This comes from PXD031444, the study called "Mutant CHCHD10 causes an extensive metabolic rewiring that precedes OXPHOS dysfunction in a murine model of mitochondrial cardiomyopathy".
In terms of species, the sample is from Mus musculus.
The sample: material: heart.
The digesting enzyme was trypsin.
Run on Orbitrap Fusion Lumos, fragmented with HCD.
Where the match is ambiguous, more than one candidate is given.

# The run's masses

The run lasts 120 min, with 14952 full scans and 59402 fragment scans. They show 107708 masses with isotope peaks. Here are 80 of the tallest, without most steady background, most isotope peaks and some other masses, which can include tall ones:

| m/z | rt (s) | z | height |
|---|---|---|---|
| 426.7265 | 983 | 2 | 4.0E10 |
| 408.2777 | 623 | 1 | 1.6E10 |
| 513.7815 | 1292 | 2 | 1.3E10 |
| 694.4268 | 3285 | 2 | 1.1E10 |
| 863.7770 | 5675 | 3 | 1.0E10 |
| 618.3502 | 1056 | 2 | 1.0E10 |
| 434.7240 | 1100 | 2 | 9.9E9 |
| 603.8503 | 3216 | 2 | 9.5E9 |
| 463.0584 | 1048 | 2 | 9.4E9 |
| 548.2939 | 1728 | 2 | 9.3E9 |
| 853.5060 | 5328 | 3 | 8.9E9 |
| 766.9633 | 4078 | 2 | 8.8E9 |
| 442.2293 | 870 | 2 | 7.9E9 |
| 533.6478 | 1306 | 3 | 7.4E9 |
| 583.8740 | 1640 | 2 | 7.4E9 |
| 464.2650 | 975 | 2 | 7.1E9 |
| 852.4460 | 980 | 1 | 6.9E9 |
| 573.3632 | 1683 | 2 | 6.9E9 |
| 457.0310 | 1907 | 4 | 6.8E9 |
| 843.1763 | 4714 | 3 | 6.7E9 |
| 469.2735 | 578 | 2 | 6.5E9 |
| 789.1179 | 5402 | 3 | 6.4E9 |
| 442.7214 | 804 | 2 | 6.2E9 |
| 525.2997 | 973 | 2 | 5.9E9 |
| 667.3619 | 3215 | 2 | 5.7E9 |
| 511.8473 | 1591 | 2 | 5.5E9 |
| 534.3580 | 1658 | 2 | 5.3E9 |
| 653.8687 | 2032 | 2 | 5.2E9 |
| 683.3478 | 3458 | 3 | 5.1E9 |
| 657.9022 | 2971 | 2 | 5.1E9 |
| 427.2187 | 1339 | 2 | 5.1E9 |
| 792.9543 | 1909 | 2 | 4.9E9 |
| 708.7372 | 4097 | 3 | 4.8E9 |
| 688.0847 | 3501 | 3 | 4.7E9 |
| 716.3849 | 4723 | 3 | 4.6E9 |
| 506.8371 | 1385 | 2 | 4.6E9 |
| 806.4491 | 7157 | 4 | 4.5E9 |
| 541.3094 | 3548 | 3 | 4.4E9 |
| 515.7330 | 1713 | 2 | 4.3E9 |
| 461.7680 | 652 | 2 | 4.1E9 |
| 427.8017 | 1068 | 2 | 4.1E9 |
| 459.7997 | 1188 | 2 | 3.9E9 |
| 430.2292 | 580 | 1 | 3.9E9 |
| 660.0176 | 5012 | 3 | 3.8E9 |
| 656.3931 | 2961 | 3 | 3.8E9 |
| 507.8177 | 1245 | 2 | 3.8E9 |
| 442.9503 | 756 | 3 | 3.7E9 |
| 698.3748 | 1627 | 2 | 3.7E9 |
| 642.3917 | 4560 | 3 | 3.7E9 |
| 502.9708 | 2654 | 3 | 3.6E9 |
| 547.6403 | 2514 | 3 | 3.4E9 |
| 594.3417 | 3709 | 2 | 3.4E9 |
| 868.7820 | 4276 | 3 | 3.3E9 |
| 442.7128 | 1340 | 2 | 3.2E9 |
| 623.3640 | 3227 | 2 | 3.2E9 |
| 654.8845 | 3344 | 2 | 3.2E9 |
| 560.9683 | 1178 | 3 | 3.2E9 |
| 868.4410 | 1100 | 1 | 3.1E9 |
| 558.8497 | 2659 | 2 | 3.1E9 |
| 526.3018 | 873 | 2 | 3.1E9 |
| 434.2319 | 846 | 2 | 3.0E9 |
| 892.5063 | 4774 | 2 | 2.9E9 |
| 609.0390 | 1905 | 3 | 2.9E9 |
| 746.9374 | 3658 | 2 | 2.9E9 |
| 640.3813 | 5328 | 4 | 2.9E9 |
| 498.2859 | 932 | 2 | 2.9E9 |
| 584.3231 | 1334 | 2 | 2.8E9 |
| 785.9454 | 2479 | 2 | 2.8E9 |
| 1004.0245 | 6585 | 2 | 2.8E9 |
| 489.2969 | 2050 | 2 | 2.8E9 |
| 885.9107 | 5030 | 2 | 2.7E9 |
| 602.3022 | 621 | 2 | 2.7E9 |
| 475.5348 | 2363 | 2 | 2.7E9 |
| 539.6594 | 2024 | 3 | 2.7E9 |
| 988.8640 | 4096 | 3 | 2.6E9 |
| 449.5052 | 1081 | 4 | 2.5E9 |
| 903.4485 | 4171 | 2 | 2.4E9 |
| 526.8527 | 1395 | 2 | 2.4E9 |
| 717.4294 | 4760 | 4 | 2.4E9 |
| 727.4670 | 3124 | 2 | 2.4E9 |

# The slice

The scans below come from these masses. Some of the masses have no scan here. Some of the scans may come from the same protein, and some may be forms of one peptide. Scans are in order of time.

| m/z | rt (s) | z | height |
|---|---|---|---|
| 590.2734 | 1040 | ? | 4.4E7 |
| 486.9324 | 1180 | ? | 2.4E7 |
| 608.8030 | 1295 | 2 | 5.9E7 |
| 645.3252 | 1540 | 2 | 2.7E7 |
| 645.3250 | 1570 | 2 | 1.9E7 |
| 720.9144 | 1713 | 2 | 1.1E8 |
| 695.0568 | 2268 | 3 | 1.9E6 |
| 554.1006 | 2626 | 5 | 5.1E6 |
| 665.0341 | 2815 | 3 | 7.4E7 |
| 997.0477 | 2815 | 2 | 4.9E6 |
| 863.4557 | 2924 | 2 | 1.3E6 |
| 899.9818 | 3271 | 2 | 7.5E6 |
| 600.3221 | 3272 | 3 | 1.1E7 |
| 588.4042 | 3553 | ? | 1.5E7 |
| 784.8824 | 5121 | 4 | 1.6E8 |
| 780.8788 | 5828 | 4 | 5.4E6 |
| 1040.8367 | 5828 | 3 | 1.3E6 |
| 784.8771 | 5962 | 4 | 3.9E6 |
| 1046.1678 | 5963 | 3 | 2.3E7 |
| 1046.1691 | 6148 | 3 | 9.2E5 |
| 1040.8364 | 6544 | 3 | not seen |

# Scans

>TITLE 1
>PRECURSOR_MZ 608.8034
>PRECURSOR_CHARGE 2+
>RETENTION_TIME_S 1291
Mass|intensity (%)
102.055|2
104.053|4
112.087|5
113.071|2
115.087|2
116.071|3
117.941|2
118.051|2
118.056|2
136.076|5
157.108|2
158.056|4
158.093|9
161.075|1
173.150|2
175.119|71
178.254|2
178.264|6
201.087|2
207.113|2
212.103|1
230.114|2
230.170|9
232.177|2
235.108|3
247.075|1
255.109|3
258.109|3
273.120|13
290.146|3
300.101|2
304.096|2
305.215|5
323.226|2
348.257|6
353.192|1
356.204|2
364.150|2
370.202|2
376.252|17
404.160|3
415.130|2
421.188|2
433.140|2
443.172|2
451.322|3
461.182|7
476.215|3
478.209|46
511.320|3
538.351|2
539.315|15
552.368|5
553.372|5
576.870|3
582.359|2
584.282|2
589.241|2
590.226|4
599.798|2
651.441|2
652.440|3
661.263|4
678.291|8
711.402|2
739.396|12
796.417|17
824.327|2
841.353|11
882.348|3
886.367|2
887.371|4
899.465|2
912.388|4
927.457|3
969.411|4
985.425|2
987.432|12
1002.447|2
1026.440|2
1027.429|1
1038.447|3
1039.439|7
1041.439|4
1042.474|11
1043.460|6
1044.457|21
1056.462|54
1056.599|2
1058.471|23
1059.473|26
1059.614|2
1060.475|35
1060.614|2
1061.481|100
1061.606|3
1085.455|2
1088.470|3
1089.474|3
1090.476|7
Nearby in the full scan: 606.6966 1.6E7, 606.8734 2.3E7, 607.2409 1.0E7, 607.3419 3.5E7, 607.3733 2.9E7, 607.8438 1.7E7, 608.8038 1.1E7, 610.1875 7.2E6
Candidate peptides:
#1 [TMTpro]-AYAEGMN[Deamidated]R 99%
From: Citrate synthase, mitochondrial (Cs, Q9CZU6)
Peak annotations:
y1 175.119
y2 290.146
y3 421.188
y4 478.209
y6 678.291
y7 841.353
b1 376.252
b2 539.315
b4 739.396
b5 796.417
b6 927.457
y1-H2O 157.108
y1-NH3 158.093
y2-NH3 273.120
y3-NH3 404.160
y4-NH3 461.182
y5-H2O 589.241
y5-NH3 590.226
y6-NH3 661.263
y7-NH3 824.327
a1 348.257
a2 511.320
a3 582.359
a4 711.402
a6 899.465
parent-H2O^2 599.798
int AEG 258.109
int GMN[Deamidated] 304.096
int YAE 364.150
int EGMN[Deamidated] 433.140
E immonium 102.055
M immonium 104.053
R-NH3 immonium 112.087
Y immonium 136.076
whole tag 305.215

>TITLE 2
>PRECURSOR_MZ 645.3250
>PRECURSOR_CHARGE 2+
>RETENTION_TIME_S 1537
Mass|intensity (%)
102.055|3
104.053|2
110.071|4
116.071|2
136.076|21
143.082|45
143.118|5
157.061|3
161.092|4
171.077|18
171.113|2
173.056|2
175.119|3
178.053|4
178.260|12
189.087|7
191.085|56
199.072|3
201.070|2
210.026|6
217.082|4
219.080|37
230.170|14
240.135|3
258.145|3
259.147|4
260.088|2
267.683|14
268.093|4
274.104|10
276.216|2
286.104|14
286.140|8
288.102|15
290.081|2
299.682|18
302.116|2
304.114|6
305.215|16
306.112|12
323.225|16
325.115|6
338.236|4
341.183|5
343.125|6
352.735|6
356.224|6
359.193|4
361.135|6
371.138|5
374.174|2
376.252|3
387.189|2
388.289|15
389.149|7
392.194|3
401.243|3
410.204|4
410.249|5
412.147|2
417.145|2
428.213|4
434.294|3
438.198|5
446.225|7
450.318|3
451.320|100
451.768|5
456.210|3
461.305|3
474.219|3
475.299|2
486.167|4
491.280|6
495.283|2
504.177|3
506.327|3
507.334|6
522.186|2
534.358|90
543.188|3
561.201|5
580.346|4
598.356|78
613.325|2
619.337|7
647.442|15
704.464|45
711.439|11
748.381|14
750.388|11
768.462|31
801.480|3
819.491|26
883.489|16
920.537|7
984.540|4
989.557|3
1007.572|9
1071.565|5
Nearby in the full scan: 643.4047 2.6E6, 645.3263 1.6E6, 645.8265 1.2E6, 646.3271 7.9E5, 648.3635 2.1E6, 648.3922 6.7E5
Candidate peptides:
#1 SMSTDGLM[Oxidation]K[TMTpro] 99%
From: Citrate synthase, mitochondrial (Cs, Q9CZU6)
Peak annotations:
y1 451.320
y2 598.356
y3 711.439
y4 768.462
y5 883.489
y6 984.540
y7 1071.565
b2 219.080
b3 306.112
b5 522.186
y1-NH3 434.294
y2-CH4SO 534.358
y2-H2O 580.346
y3-CH4SO 647.442
y4-CH4SO 704.464
y5-CH4SO 819.491
y6-CH4SO 920.537
y7-CH4SO 1007.572
b2-H2O 201.070
b3-H2O 288.102
b4-H2O 389.149
b5-H2O 504.177
b6-H2O 561.201
a2 191.085
parent-CH4SO^2 613.325
int TDG 274.104
int STD-H2O 286.104
int DGL 286.140
int STD 304.114
int STDG 361.135
int TDGL 387.189
M immonium 104.053
whole tag 305.215

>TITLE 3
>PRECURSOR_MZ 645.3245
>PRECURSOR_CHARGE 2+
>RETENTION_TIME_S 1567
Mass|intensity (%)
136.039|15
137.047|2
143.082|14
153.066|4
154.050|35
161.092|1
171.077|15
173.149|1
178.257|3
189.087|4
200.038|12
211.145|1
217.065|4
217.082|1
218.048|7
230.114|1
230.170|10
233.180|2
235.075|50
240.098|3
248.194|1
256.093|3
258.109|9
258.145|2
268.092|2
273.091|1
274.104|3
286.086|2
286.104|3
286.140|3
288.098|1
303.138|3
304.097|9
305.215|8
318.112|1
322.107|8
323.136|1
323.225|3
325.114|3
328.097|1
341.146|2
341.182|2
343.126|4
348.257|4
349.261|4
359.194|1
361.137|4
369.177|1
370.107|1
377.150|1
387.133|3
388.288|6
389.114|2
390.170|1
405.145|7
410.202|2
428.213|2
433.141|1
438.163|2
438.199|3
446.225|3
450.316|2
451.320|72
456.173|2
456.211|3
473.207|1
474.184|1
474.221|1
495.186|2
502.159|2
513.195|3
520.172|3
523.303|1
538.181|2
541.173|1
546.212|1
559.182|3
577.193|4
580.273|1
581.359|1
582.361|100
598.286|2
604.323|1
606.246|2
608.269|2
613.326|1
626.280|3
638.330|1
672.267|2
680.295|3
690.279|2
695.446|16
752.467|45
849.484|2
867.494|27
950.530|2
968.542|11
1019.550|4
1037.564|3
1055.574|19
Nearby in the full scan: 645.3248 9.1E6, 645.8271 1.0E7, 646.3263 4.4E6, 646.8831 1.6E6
Candidate peptides:
#1 SM[Oxidation]STDGLMK[TMTpro] 99%
From: Citrate synthase, mitochondrial (Cs, Q9CZU6)
Peak annotations:
y1 451.320
y2 582.361
y3 695.446
y4 752.467
y5 867.494
y6 968.542
y7 1055.574
b2 235.075
b3 322.107
b5 538.181
y5-H2O 849.484
y6-H2O 950.530
y7-H2O 1037.564
b2-CH4SO 171.077
b2-H2O 217.065
b3-CH4SO 258.109
b3-H2O 304.097
b4-H2O 405.145
b5-CH4SO 474.184
b5-H2O 520.172
b6-H2O 577.193
b7-H2O 690.279
parent-CH4SO^2 613.326
int ST-CO 161.092
int ST 189.087
int TD 217.082
int TDG-H2O 256.093
int TDG 274.104
int DGL 286.140
int STDG 361.137
whole tag 305.215

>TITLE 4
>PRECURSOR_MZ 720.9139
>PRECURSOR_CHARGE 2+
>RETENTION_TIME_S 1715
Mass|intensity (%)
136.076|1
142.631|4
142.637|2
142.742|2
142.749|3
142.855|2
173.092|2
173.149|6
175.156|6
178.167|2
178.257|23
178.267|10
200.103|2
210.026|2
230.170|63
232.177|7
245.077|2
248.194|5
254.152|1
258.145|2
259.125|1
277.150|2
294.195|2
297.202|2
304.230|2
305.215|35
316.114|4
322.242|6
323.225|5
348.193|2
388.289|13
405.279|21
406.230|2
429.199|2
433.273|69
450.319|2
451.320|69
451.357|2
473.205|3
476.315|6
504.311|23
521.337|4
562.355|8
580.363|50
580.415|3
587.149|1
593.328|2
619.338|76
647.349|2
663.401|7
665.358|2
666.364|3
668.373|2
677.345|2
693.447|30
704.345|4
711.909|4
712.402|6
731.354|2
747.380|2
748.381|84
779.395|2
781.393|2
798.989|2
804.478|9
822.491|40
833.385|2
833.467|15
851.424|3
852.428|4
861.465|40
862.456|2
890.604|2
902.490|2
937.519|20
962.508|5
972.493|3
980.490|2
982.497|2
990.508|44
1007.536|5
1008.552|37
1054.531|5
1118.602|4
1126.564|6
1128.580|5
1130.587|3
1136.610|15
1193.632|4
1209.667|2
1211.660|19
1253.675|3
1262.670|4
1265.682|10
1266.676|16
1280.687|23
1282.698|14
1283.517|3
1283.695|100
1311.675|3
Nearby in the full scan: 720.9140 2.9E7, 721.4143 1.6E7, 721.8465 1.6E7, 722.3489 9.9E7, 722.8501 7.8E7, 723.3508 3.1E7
Candidate peptides:
#1 [TMTpro]-QADEIEK[TMTpro] 99%
From: Actin-related protein 2/3 complex subunit 4 (Arpc4, P59999)
Peak annotations:
y1 451.320
y2 580.363
y3 693.447
y4 822.491
y5 937.519
y6 1008.552
b1 433.273
b2 504.311
b3 619.338
b4 748.381
b5 861.465
b6 990.508
y2-H2O 562.355
y4-H2O 804.478
b4-NH3 731.354
b6-H2O 972.493
a1 405.279
a2 476.315
a5 833.467
a6 962.508
parent-H2O^2 711.909
parent-NH3^2 712.402
int DE 245.077
int ADE 316.114
int ADEI 429.199
whole tag 305.215

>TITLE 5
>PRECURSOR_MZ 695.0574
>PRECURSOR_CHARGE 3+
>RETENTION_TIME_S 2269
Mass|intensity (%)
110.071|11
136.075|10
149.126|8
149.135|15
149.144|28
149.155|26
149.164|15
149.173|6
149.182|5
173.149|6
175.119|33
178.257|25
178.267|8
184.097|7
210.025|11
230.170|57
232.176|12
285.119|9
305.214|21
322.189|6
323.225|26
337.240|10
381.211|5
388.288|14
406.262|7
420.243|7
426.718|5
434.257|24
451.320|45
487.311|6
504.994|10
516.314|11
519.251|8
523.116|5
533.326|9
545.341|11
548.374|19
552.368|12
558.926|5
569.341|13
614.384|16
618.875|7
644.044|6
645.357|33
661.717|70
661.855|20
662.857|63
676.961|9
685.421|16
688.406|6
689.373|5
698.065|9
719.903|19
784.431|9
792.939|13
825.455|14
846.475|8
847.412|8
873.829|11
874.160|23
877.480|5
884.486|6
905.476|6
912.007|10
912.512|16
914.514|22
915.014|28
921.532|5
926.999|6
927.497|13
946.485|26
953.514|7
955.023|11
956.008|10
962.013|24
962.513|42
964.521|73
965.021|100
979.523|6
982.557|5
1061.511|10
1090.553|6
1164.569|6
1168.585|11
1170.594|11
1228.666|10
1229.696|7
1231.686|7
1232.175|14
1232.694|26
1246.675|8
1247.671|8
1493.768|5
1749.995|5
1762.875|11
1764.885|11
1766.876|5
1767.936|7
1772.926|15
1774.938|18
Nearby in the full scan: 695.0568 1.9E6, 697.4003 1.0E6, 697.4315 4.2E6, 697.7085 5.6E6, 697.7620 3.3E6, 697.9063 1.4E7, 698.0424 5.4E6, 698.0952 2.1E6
Candidate peptides:
#1 [TMTpro]-EVGK[TMTpro]DVSDEK[Succinyl]LR 85%
From: Citrate synthase, mitochondrial (Cs, Q9CZU6)
Peak annotations:
y1 175.119
y3 516.314
y4 645.357
y6 847.412
y7 946.485
y8 1061.511
y11^2 825.455
b1 434.257
b2 533.326
b5^2 569.341
b6^2 618.875
b8^2 719.903
b9^2 784.431
b11^2 955.023
a1 406.262
whole tag 305.214

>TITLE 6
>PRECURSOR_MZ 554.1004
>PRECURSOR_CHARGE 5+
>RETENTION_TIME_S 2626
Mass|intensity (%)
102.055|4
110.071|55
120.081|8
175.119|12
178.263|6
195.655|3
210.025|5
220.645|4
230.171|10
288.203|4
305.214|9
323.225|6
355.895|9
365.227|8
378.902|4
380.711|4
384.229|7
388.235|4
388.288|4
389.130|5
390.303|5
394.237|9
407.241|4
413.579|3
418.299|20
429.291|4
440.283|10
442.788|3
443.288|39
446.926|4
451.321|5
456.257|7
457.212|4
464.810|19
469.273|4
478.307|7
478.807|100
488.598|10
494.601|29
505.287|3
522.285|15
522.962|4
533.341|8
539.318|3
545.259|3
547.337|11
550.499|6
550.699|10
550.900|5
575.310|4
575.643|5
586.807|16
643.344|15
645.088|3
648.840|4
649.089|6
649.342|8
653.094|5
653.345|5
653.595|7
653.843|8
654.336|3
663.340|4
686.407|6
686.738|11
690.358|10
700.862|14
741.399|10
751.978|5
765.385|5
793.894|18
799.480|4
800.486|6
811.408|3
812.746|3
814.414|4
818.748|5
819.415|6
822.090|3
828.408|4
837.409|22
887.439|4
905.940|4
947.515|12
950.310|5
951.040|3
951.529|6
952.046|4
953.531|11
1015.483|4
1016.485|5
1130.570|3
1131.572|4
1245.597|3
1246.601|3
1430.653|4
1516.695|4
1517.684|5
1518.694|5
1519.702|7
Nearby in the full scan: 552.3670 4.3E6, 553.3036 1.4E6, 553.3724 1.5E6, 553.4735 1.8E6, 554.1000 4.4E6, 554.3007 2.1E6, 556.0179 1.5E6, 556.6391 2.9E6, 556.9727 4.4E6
Candidate peptides: unknown

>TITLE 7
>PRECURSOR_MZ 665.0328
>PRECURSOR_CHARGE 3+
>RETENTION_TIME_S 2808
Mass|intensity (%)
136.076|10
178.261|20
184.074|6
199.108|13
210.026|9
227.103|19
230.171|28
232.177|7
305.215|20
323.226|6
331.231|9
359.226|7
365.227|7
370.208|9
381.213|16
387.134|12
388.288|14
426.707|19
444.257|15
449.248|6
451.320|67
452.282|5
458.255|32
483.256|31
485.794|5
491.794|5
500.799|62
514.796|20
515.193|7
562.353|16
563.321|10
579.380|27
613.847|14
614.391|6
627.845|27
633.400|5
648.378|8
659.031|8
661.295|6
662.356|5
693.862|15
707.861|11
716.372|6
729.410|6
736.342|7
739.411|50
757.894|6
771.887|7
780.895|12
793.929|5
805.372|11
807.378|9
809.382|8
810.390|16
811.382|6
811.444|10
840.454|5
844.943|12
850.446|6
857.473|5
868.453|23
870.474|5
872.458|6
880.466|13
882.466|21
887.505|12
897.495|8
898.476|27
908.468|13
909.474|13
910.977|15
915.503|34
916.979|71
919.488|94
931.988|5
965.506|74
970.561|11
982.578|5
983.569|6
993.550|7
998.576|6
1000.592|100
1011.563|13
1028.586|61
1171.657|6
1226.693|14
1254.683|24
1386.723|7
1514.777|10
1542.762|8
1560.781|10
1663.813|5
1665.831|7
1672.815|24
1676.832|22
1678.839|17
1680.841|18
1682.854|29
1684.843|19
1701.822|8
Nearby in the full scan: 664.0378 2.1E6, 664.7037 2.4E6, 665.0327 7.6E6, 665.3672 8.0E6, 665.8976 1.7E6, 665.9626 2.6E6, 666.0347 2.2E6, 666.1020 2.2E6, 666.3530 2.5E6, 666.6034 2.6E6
Candidate peptides:
#1 [TMTpro]-FRGYSIPEC[Carbamidomethyl]QK[TMTpro] 99%
From: Citrate synthase, mitochondrial (Cs, Q9CZU6)
Peak annotations:
y1 451.320
y2 579.380
y3 739.411
y3^2 370.208
y4 868.453
y5 965.506
y5^2 483.256
b1 452.282
b5 915.503
b5^2 458.255
b6 1028.586
b6^2 514.796
b7^2 563.321
b8 1254.683
b8^2 627.845
b9^2 707.861
b10 1542.762
b10^2 771.887
y2-NH3 562.353
y4-H2O 850.446
b3-NH3 648.378
b4-NH3 811.444
b5-H2O 897.495
b5-NH3 898.476
b5-H2O^2 449.248
b6-NH3 1011.563
a5 887.505
a6 1000.592
a8 1226.693
a10 1514.777
parent-H2O^3 659.031
int PEC[Carbamidomethyl] 387.134
int PEC[Carbamidomethyl]Q 515.193
Y immonium 136.076
whole tag 305.215

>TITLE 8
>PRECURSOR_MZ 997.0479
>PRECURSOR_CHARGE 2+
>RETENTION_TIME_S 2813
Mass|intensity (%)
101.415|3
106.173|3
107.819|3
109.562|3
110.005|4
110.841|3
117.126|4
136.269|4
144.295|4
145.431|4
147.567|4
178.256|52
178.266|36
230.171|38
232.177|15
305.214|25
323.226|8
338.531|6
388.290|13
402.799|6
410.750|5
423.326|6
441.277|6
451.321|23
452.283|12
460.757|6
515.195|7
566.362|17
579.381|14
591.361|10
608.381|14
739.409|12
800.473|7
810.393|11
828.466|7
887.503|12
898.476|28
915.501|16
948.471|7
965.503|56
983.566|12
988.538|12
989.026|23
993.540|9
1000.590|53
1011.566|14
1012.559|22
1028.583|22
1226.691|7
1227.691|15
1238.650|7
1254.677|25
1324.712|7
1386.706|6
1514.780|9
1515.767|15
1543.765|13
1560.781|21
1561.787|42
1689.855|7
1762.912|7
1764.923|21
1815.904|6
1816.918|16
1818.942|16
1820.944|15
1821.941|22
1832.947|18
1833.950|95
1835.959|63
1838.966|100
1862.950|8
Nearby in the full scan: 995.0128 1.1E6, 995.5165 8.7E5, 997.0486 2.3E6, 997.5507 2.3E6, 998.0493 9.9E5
The same neutral mass as scan 7, at another charge and at about the same time. The peaks in common include scan 7's b1, b5, b6, b8, y1, y2, y3 and y5.
Candidate peptides:
#1 [TMTpro]-FRGYSIPEC[Carbamidomethyl]QK[TMTpro] 99%
From: Citrate synthase, mitochondrial (Cs, Q9CZU6)
Peak annotations:
y1 451.321
y2 579.381
y3 739.409
y5 965.503
b1 452.283
b2 608.381
b4 828.466
b5 915.501
b6 1028.583
b8 1254.677
y5-NH3 948.471
b2-NH3 591.361
b5-NH3 898.476
b6-NH3 1011.566
a4 800.473
a5 887.503
a6 1000.590
a8 1226.691
parent-NH3^2 988.538
int PEC[Carbamidomethyl]Q 515.195
whole tag 305.214

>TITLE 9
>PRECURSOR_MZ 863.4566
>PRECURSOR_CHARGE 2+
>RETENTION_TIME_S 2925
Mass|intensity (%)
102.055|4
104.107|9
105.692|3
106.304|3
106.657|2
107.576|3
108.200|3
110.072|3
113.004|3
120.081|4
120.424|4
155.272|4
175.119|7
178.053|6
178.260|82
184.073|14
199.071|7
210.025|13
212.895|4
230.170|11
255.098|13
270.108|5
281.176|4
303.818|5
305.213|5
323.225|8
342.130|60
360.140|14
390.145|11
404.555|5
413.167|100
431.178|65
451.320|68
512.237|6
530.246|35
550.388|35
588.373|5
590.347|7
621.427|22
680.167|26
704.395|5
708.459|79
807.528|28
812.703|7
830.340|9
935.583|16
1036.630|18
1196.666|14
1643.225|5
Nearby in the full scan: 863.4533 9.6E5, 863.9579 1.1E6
Candidate peptides:
#1 [Acetyl]-TESAVC[Carbamidomethyl]TGAVSAVK[TMTpro] 99%
From: Leucine-rich repeat-containing protein 39 (Lrrc39, Q8BGI7)
Peak annotations:
y1 451.320
y2 550.388
y3 621.427
y4 708.459
y5 807.528
y7 935.583
y8 1036.630
y9 1196.666
b3 360.140
b4 431.178
b5 530.246
b2-H2O 255.098
b3-H2O 342.130
b4-H2O 413.167
b5-H2O 512.237
b8-H2O 830.340
int C[Carbamidomethyl]TGA 390.145
E immonium 102.055
whole tag 305.213

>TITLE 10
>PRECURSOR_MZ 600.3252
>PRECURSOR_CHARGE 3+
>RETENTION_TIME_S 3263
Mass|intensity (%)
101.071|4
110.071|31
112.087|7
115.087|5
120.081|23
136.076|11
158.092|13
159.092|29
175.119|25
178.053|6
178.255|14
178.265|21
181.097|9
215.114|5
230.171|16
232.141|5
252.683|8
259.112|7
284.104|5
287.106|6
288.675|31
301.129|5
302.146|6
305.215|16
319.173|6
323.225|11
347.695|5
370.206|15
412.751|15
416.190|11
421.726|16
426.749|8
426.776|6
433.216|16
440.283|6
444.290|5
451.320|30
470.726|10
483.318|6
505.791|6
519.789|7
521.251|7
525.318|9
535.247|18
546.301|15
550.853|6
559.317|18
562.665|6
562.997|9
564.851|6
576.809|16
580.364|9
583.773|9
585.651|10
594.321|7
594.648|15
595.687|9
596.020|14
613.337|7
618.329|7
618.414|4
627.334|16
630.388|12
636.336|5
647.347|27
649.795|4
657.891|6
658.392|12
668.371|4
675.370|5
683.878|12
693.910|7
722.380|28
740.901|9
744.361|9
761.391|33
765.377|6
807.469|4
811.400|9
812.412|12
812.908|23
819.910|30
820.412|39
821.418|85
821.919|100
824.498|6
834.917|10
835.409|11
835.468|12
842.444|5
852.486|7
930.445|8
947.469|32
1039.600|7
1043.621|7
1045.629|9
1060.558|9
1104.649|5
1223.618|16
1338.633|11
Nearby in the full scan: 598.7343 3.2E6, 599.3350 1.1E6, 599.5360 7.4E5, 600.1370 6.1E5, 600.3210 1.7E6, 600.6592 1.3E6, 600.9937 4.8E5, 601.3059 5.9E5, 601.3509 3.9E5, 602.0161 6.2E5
Candidate peptides:
#1 [TMTpro]-RDYIWNTLNSGR 99%
From: Citrate synthase, mitochondrial (Cs, Q9CZU6)
Peak annotations:
y1 175.119
y2 232.141
y3 319.173
y4 433.216
y5 546.301
y6 647.347
y7 761.391
y8 947.469
y9 1060.558
y10 1223.618
y11 1338.633
b2^2 288.675
b3^2 370.206
b4 852.486
b4^2 426.749
b5^2 519.789
b6^2 576.809
b7^2 627.334
b8^2 683.878
b9^2 740.901
y1-NH3 158.092
y2-NH3 215.114
y3-NH3 302.146
y4-NH3 416.190
y7-NH3 744.361
y8-NH3 930.445
b2-NH3 559.317
b3-NH3 722.380
b4-NH3 835.468
b7-H2O^2 618.329
a4 824.498
parent-H2O^3 594.321
parent-NH3^3 594.648
R-NH3 immonium 112.087
Y immonium 136.076
W immonium 159.092
whole tag 305.215

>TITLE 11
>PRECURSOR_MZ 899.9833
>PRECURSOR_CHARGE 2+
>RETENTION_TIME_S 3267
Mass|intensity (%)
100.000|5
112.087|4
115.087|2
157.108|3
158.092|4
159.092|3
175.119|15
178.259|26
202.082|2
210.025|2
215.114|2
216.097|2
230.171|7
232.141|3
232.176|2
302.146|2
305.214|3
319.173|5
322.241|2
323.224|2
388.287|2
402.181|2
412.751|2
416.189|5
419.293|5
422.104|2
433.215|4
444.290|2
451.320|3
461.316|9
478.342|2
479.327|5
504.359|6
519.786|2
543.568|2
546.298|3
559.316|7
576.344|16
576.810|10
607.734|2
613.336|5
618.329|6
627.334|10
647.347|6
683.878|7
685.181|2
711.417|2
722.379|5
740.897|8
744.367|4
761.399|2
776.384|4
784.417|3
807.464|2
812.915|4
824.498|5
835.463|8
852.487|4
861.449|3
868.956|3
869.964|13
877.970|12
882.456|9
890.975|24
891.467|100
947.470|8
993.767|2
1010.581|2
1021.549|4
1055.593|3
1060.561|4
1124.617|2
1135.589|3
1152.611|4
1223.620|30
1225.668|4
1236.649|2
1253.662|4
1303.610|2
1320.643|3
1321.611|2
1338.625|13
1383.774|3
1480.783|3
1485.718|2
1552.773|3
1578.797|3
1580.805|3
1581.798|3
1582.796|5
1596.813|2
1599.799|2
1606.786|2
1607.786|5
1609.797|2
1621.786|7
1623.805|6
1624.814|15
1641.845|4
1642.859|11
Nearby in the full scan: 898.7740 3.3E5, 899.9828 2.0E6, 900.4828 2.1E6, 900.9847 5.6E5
Same neutral mass as scan 10, at another charge and at about the same time. Recurring here: scan 10's y3, y4, y5, y6, y7, y8, y9 and y10.
Candidate peptides:
#1 [TMTpro]-RDYIWNTLNSGR 99%
From: Citrate synthase, mitochondrial (Cs, Q9CZU6)
Peak annotations:
y1 175.119
y2 232.141
y3 319.173
y4 433.215
y5 546.298
y6 647.347
y7 761.399
y8 947.470
y9 1060.561
y10 1223.620
b1 461.316
b2 576.344
b4 852.487
b6 1152.611
b6^2 576.810
b7 1253.662
b7^2 627.334
b8^2 683.878
b9 1480.783
b9^2 740.897
b10^2 784.417
b11^2 812.915
y1-H2O 157.108
y1-NH3 158.092
y2-NH3 215.114
y3-NH3 302.146
y4-NH3 416.189
y7-NH3 744.367
y11-H2O 1320.643
y11-NH3 1321.611
b2-NH3 559.316
b3-NH3 722.379
b4-NH3 835.463
b5-NH3 1021.549
b6-NH3 1135.589
b7-H2O^2 618.329
a3 711.417
a4 824.498
a6 1124.617
a7 1225.668
parent-H2O^2 890.975
parent-NH3^2 891.467
int NS 202.082
int NT 216.097
R-NH3 immonium 112.087
W immonium 159.092
whole tag 305.214

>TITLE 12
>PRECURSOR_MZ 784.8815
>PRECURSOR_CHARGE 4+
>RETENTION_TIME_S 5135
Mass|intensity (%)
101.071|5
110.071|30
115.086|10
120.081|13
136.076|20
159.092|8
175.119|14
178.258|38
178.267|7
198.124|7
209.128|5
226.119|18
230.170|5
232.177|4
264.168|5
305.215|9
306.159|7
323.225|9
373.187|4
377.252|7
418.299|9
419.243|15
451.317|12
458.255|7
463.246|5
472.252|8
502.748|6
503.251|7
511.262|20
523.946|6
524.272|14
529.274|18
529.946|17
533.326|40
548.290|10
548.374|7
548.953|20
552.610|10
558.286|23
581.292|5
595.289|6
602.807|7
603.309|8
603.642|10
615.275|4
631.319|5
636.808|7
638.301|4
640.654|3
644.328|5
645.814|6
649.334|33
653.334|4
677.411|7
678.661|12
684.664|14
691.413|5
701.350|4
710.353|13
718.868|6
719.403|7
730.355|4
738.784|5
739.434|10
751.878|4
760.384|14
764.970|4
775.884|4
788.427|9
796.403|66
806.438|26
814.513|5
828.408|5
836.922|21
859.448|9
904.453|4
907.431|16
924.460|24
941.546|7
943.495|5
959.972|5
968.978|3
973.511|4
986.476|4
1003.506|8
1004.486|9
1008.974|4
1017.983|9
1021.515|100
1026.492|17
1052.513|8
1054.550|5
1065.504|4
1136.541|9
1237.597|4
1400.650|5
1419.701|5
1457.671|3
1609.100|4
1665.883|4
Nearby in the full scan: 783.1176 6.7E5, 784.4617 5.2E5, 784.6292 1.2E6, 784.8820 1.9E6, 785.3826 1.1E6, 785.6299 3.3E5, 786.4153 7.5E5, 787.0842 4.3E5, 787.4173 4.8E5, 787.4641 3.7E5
Candidate peptides:
#1 [TMTpro]-LDWSHNFTNM[Oxidation]LGYTDPQFTELMR 90%
From: Citrate synthase, mitochondrial (Cs, Q9CZU6)
Peak annotations:
y1 175.119
y2 306.159
y3 419.243
y4 548.290
y5 649.334
y6 796.403
y7 924.460
y8 1021.515
y8^2 511.262
y9 1136.541
y10 1237.597
y11 1400.650
y12 1457.671
b1 418.299
b2 533.326
b3 719.403
b4 806.438
b5 943.495
b5^2 472.252
b6^2 529.274
b7^2 602.807
b8^2 653.334
b9 1419.701
b9^2 710.353
y5-H2O 631.319
y7-NH3 907.431
y8-H2O 1003.506
y8-NH3 1004.486
y8-NH3^2 502.748
b4-H2O 788.427
b5-H2O^2 463.246
b8-H2O^2 644.328
b9-H2O^2 701.350
a3 691.413
int PQ-CO 198.124
int PQ 226.119
int PQF 373.187
Q immonium 101.071
H immonium 110.071
F immonium 120.081
Y immonium 136.076
W immonium 159.092
whole tag 305.215
y8-NH3^2 13C 503.251
b7^2 13C 603.309

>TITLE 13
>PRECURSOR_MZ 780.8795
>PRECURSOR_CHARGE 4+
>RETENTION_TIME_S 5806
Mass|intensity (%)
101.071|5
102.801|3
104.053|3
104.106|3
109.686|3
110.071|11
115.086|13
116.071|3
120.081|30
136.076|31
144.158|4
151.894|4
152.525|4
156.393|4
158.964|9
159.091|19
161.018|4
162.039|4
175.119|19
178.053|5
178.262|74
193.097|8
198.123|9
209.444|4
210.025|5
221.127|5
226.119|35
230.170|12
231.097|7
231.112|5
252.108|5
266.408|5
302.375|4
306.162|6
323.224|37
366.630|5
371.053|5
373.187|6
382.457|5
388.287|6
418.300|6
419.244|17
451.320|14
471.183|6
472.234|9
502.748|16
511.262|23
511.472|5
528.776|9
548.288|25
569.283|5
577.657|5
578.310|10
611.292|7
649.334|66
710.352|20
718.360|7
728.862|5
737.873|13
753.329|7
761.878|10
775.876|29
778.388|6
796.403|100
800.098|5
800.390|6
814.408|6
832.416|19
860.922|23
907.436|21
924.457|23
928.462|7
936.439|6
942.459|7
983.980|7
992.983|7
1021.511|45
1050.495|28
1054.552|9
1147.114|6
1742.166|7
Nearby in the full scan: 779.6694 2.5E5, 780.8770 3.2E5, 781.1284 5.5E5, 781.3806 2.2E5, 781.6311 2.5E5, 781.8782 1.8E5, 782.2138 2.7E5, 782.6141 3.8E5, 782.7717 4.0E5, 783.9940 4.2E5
Compared with scan 12, this peptide measures about 16.01 Da lighter. Recurring here: that scan's y2, y3, y4, y5, y6, y7, y8 and y8^2.
Candidate peptides:
#1 [TMTpro]-LDWSHNFTNMLGYTDPQFTELMR 99%
From: Citrate synthase, mitochondrial (Cs, Q9CZU6)
Peak annotations:
y1 175.119
y2 306.162
y3 419.244
y4 548.288
y5 649.334
y6 796.403
y7 924.457
y8 1021.511
y8^2 511.262
b1 418.300
b9^2 710.352
b10^2 775.876
b11^2 832.416
b12^2 860.922
b13^2 942.459
b14^2 992.983
b15^2 1050.495
y6-H2O 778.388
y7-NH3 907.436
y8-NH3^2 502.748
b14-H2O^2 983.980
int PQ-CO 198.123
int PQ 226.119
int TE 231.097
int HN 252.108
int PQF 373.187
Q immonium 101.071
M immonium 104.053
H immonium 110.071
F immonium 120.081
Y immonium 136.076
W immonium 159.091

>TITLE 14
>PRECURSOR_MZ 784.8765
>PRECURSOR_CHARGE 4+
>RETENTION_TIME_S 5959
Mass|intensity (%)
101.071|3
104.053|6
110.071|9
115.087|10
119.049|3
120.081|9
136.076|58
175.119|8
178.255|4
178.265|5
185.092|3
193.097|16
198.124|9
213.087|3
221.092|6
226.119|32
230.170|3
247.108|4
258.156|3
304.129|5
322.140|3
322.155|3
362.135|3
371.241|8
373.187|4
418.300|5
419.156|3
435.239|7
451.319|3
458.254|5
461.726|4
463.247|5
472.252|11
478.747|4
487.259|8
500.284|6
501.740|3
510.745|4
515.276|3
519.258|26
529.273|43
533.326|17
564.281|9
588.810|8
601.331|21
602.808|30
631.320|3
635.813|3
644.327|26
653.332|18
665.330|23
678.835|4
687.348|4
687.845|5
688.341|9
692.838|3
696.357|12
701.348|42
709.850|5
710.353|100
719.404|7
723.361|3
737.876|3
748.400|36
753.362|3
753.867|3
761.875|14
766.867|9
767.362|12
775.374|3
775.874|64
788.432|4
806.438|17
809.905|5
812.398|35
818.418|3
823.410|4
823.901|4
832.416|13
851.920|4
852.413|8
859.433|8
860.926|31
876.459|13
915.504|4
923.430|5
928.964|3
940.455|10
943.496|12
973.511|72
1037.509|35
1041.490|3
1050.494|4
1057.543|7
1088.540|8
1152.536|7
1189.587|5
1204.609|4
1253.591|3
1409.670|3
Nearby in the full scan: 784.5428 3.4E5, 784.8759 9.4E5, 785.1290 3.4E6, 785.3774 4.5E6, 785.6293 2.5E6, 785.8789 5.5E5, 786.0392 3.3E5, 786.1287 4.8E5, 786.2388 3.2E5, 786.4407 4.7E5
Same precursor as scan 12, but 14 min later. A modification may sit on another residue here, which would move the fragments between the two sites. Shared peaks include that scan's b4, b5, b5^2, b6^2, b7^2, b8^2, b9^2 and y1.
Candidate peptides:
#1 [TMTpro]-LDWSHNFTNMLGYTDPQFTELM[Oxidation]R 99%
From: Citrate synthase, mitochondrial (Cs, Q9CZU6)
Peak annotations:
y1 175.119
y2 322.155
y3 435.239
y4 564.281
y5 665.330
y6 812.398
y7 940.455
y8 1037.509
y8^2 519.258
y9 1152.536
y10 1253.591
b1 418.300
b2 533.326
b3 719.404
b4 806.438
b5 943.496
b5^2 472.252
b6 1057.543
b6^2 529.273
b7 1204.609
b7^2 602.808
b8^2 653.332
b9^2 710.353
b10^2 775.874
b11^2 832.416
b12^2 860.926
b15^2 1050.494
y2-CH4SO 258.156
y3-CH4SO 371.241
y4-CH4SO 500.284
y5-CH4SO 601.331
y6-CH4SO 748.400
y7-CH4SO 876.459
y7-NH3 923.430
y7-H2O^2 461.726
y8-CH4SO 973.511
y8-CH4SO^2 487.259
y8-NH3^2 510.745
y9-CH4SO 1088.540
y10-CH4SO 1189.587
y12-CH4SO 1409.670
b4-H2O 788.432
b5-H2O^2 463.247
b8-H2O^2 644.327
b9-H2O^2 701.348
b10-H2O^2 766.867
b10-NH3^2 767.362
b11-H2O^2 823.410
b11-NH3^2 823.901
b12-H2O^2 851.920
b12-NH3^2 852.413
b15-H2O^2 1041.490
a5 915.504
int DP-CO 185.092
int GY-CO 193.097
int PQ-CO 198.124
int DP 213.087
int GY 221.092
int PQ 226.119
int GYT-H2O 304.129
int GYT 322.140
int PQF 373.187
Q immonium 101.071
M immonium 104.053
H immonium 110.071
F immonium 120.081
Y immonium 136.076

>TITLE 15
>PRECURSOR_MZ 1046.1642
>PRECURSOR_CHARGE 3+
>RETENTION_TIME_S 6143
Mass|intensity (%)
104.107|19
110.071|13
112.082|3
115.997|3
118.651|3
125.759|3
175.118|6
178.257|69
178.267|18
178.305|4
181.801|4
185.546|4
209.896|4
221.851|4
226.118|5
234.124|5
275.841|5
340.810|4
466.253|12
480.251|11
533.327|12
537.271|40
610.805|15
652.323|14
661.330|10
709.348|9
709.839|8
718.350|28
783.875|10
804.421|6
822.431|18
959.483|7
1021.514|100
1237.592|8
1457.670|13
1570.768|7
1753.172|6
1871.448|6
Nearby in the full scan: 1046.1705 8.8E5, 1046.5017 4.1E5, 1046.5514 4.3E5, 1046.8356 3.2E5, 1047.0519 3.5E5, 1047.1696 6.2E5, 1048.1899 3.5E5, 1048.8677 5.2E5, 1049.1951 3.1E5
Same neutral mass as scan 12, at another charge, but 17 min later. A modification may sit on another residue here, which would move the fragments between the two sites. The peaks in common include that scan's b2, y1, y8, y10 and y12.
Candidate peptides:
#1 [TMTpro]-LDW[Oxidation]SHNFTNMLGYTDPQFTELMR 75%
From: Citrate synthase, mitochondrial (Cs, Q9CZU6), if the peptide is right
Peak annotations:
y1 175.118
y8 1021.514
y10 1237.592
y12 1457.670
y13 1570.768
b2 533.327
b4 822.431
b5 959.483
b5^2 480.251
b6^2 537.271
b7^2 610.805
b8^2 661.330
b9^2 718.350
b10^2 783.875
b4-H2O 804.421
b8-H2O^2 652.323
b9-H2O^2 709.348
b9-NH3^2 709.839
int PQ 226.118
H immonium 110.071

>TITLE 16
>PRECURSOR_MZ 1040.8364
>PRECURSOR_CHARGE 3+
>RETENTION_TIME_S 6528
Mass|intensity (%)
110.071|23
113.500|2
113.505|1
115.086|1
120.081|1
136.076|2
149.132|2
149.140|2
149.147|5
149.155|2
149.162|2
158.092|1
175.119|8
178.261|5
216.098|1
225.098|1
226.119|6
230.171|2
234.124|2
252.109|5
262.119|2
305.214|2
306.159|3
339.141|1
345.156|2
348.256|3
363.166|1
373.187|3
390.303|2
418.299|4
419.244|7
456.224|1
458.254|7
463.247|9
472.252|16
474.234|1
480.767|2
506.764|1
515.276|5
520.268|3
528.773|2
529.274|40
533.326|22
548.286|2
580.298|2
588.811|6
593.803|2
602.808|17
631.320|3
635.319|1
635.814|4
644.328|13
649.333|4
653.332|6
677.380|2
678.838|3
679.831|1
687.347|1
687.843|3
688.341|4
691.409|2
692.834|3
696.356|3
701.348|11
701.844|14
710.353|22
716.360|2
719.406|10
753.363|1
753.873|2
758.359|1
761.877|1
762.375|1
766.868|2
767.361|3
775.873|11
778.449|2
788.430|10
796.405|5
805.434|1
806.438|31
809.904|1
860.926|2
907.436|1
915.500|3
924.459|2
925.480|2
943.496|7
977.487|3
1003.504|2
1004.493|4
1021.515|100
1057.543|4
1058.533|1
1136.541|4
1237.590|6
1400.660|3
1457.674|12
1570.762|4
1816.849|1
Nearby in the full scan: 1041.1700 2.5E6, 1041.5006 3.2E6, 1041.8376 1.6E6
Same neutral mass as scan 13, in a different charge state, but 12 min later. The peaks in common include that scan's y1, y2, y3, y4, y5, y6, y7 and y8.
Candidate peptides:
#1 [TMTpro]-LDWSHNFTNMLGYTDPQFTELMR 99%
From: Citrate synthase, mitochondrial (Cs, Q9CZU6)
Peak annotations:
y1 175.119
y2 306.159
y3 419.244
y4 548.286
y5 649.333
y6 796.405
y7 924.459
y8 1021.515
y9 1136.541
y10 1237.590
y11 1400.660
y12 1457.674
y13 1570.762
b1 418.299
b2 533.326
b3 719.406
b4 806.438
b5 943.496
b5^2 472.252
b6 1057.543
b6^2 529.274
b7^2 602.808
b8^2 653.332
b9^2 710.353
b10^2 775.873
b12^2 860.926
y1-NH3 158.092
y5-H2O 631.320
y7-NH3 907.436
y8-H2O 1003.504
y8-NH3 1004.493
b4-H2O 788.430
b5-H2O 925.480
b5-H2O^2 463.247
b6-H2O^2 520.268
b7-H2O^2 593.803
b8-H2O^2 644.328
b9-H2O^2 701.348
b9-NH3^2 701.844
b10-H2O^2 766.868
b10-NH3^2 767.361
a1 390.303
a3 691.409
a5 915.500
int TN 216.098
int SH 225.098
int PQ 226.119
int NF-CO 234.124
int HN 252.109
int NF 262.119
int SHN 339.141
int NFT-H2O 345.156
int NFT 363.166
int PQF 373.187
int PQFT 474.234
int PQFTEL 716.360
H immonium 110.071
F immonium 120.081
Y immonium 136.076
whole tag 305.214

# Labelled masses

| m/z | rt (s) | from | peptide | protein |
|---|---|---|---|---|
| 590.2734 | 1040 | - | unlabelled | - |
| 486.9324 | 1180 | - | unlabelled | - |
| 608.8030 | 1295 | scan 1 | [TMTpro]-AYAEGMN[Deamidated]R | Cs |
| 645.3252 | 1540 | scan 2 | SMSTDGLM[Oxidation]K[TMTpro] | Cs |
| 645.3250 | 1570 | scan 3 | SM[Oxidation]STDGLMK[TMTpro] | Cs |
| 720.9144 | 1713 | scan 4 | [TMTpro]-QADEIEK[TMTpro] | Arpc4 |
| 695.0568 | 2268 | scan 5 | [TMTpro]-EVGK[TMTpro]DVSDEK[Succinyl]LR | Cs |
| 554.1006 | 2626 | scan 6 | unlabelled | - |
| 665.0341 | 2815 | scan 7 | [TMTpro]-FRGYSIPEC[Carbamidomethyl]QK[TMTpro] | Cs |
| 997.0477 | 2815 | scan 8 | [TMTpro]-FRGYSIPEC[Carbamidomethyl]QK[TMTpro] | Cs |
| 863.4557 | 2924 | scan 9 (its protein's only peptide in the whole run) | [Acetyl]-TESAVC[Carbamidomethyl]TGAVSAVK[TMTpro] | Lrrc39 (rests on one peptide) |
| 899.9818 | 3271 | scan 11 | [TMTpro]-RDYIWNTLNSGR | Cs |
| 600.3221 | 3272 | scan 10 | [TMTpro]-RDYIWNTLNSGR | Cs |
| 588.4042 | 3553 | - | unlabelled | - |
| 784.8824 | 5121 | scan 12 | [TMTpro]-LDWSHNFTNM[Oxidation]LGYTDPQFTELMR | Cs |
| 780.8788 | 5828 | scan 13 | [TMTpro]-LDWSHNFTNMLGYTDPQFTELMR | Cs |
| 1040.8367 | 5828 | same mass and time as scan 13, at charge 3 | [TMTpro]-LDWSHNFTNMLGYTDPQFTELMR | Cs |
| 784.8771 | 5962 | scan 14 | [TMTpro]-LDWSHNFTNMLGYTDPQFTELM[Oxidation]R | Cs |
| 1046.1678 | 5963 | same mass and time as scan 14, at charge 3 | [TMTpro]-LDWSHNFTNMLGYTDPQFTELM[Oxidation]R | Cs |
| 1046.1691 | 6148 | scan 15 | [TMTpro]-LDW[Oxidation]SHNFTNMLGYTDPQFTELMR (uncertain) | Cs, if the peptide is right |
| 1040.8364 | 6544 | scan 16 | [TMTpro]-LDWSHNFTNMLGYTDPQFTELMR | Cs |

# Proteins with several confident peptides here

- Scans 1, 2, 3, 5, 7, 8, 10, 11, 12, 13, 14 and 16: 6 peptides of Citrate synthase, mitochondrial (Cs, Q9CZU6). These scans cover residues 93-103, 184-191, 234-256, 318-340 and 451-459 of its 464 residues. Scan 15 may belong here too.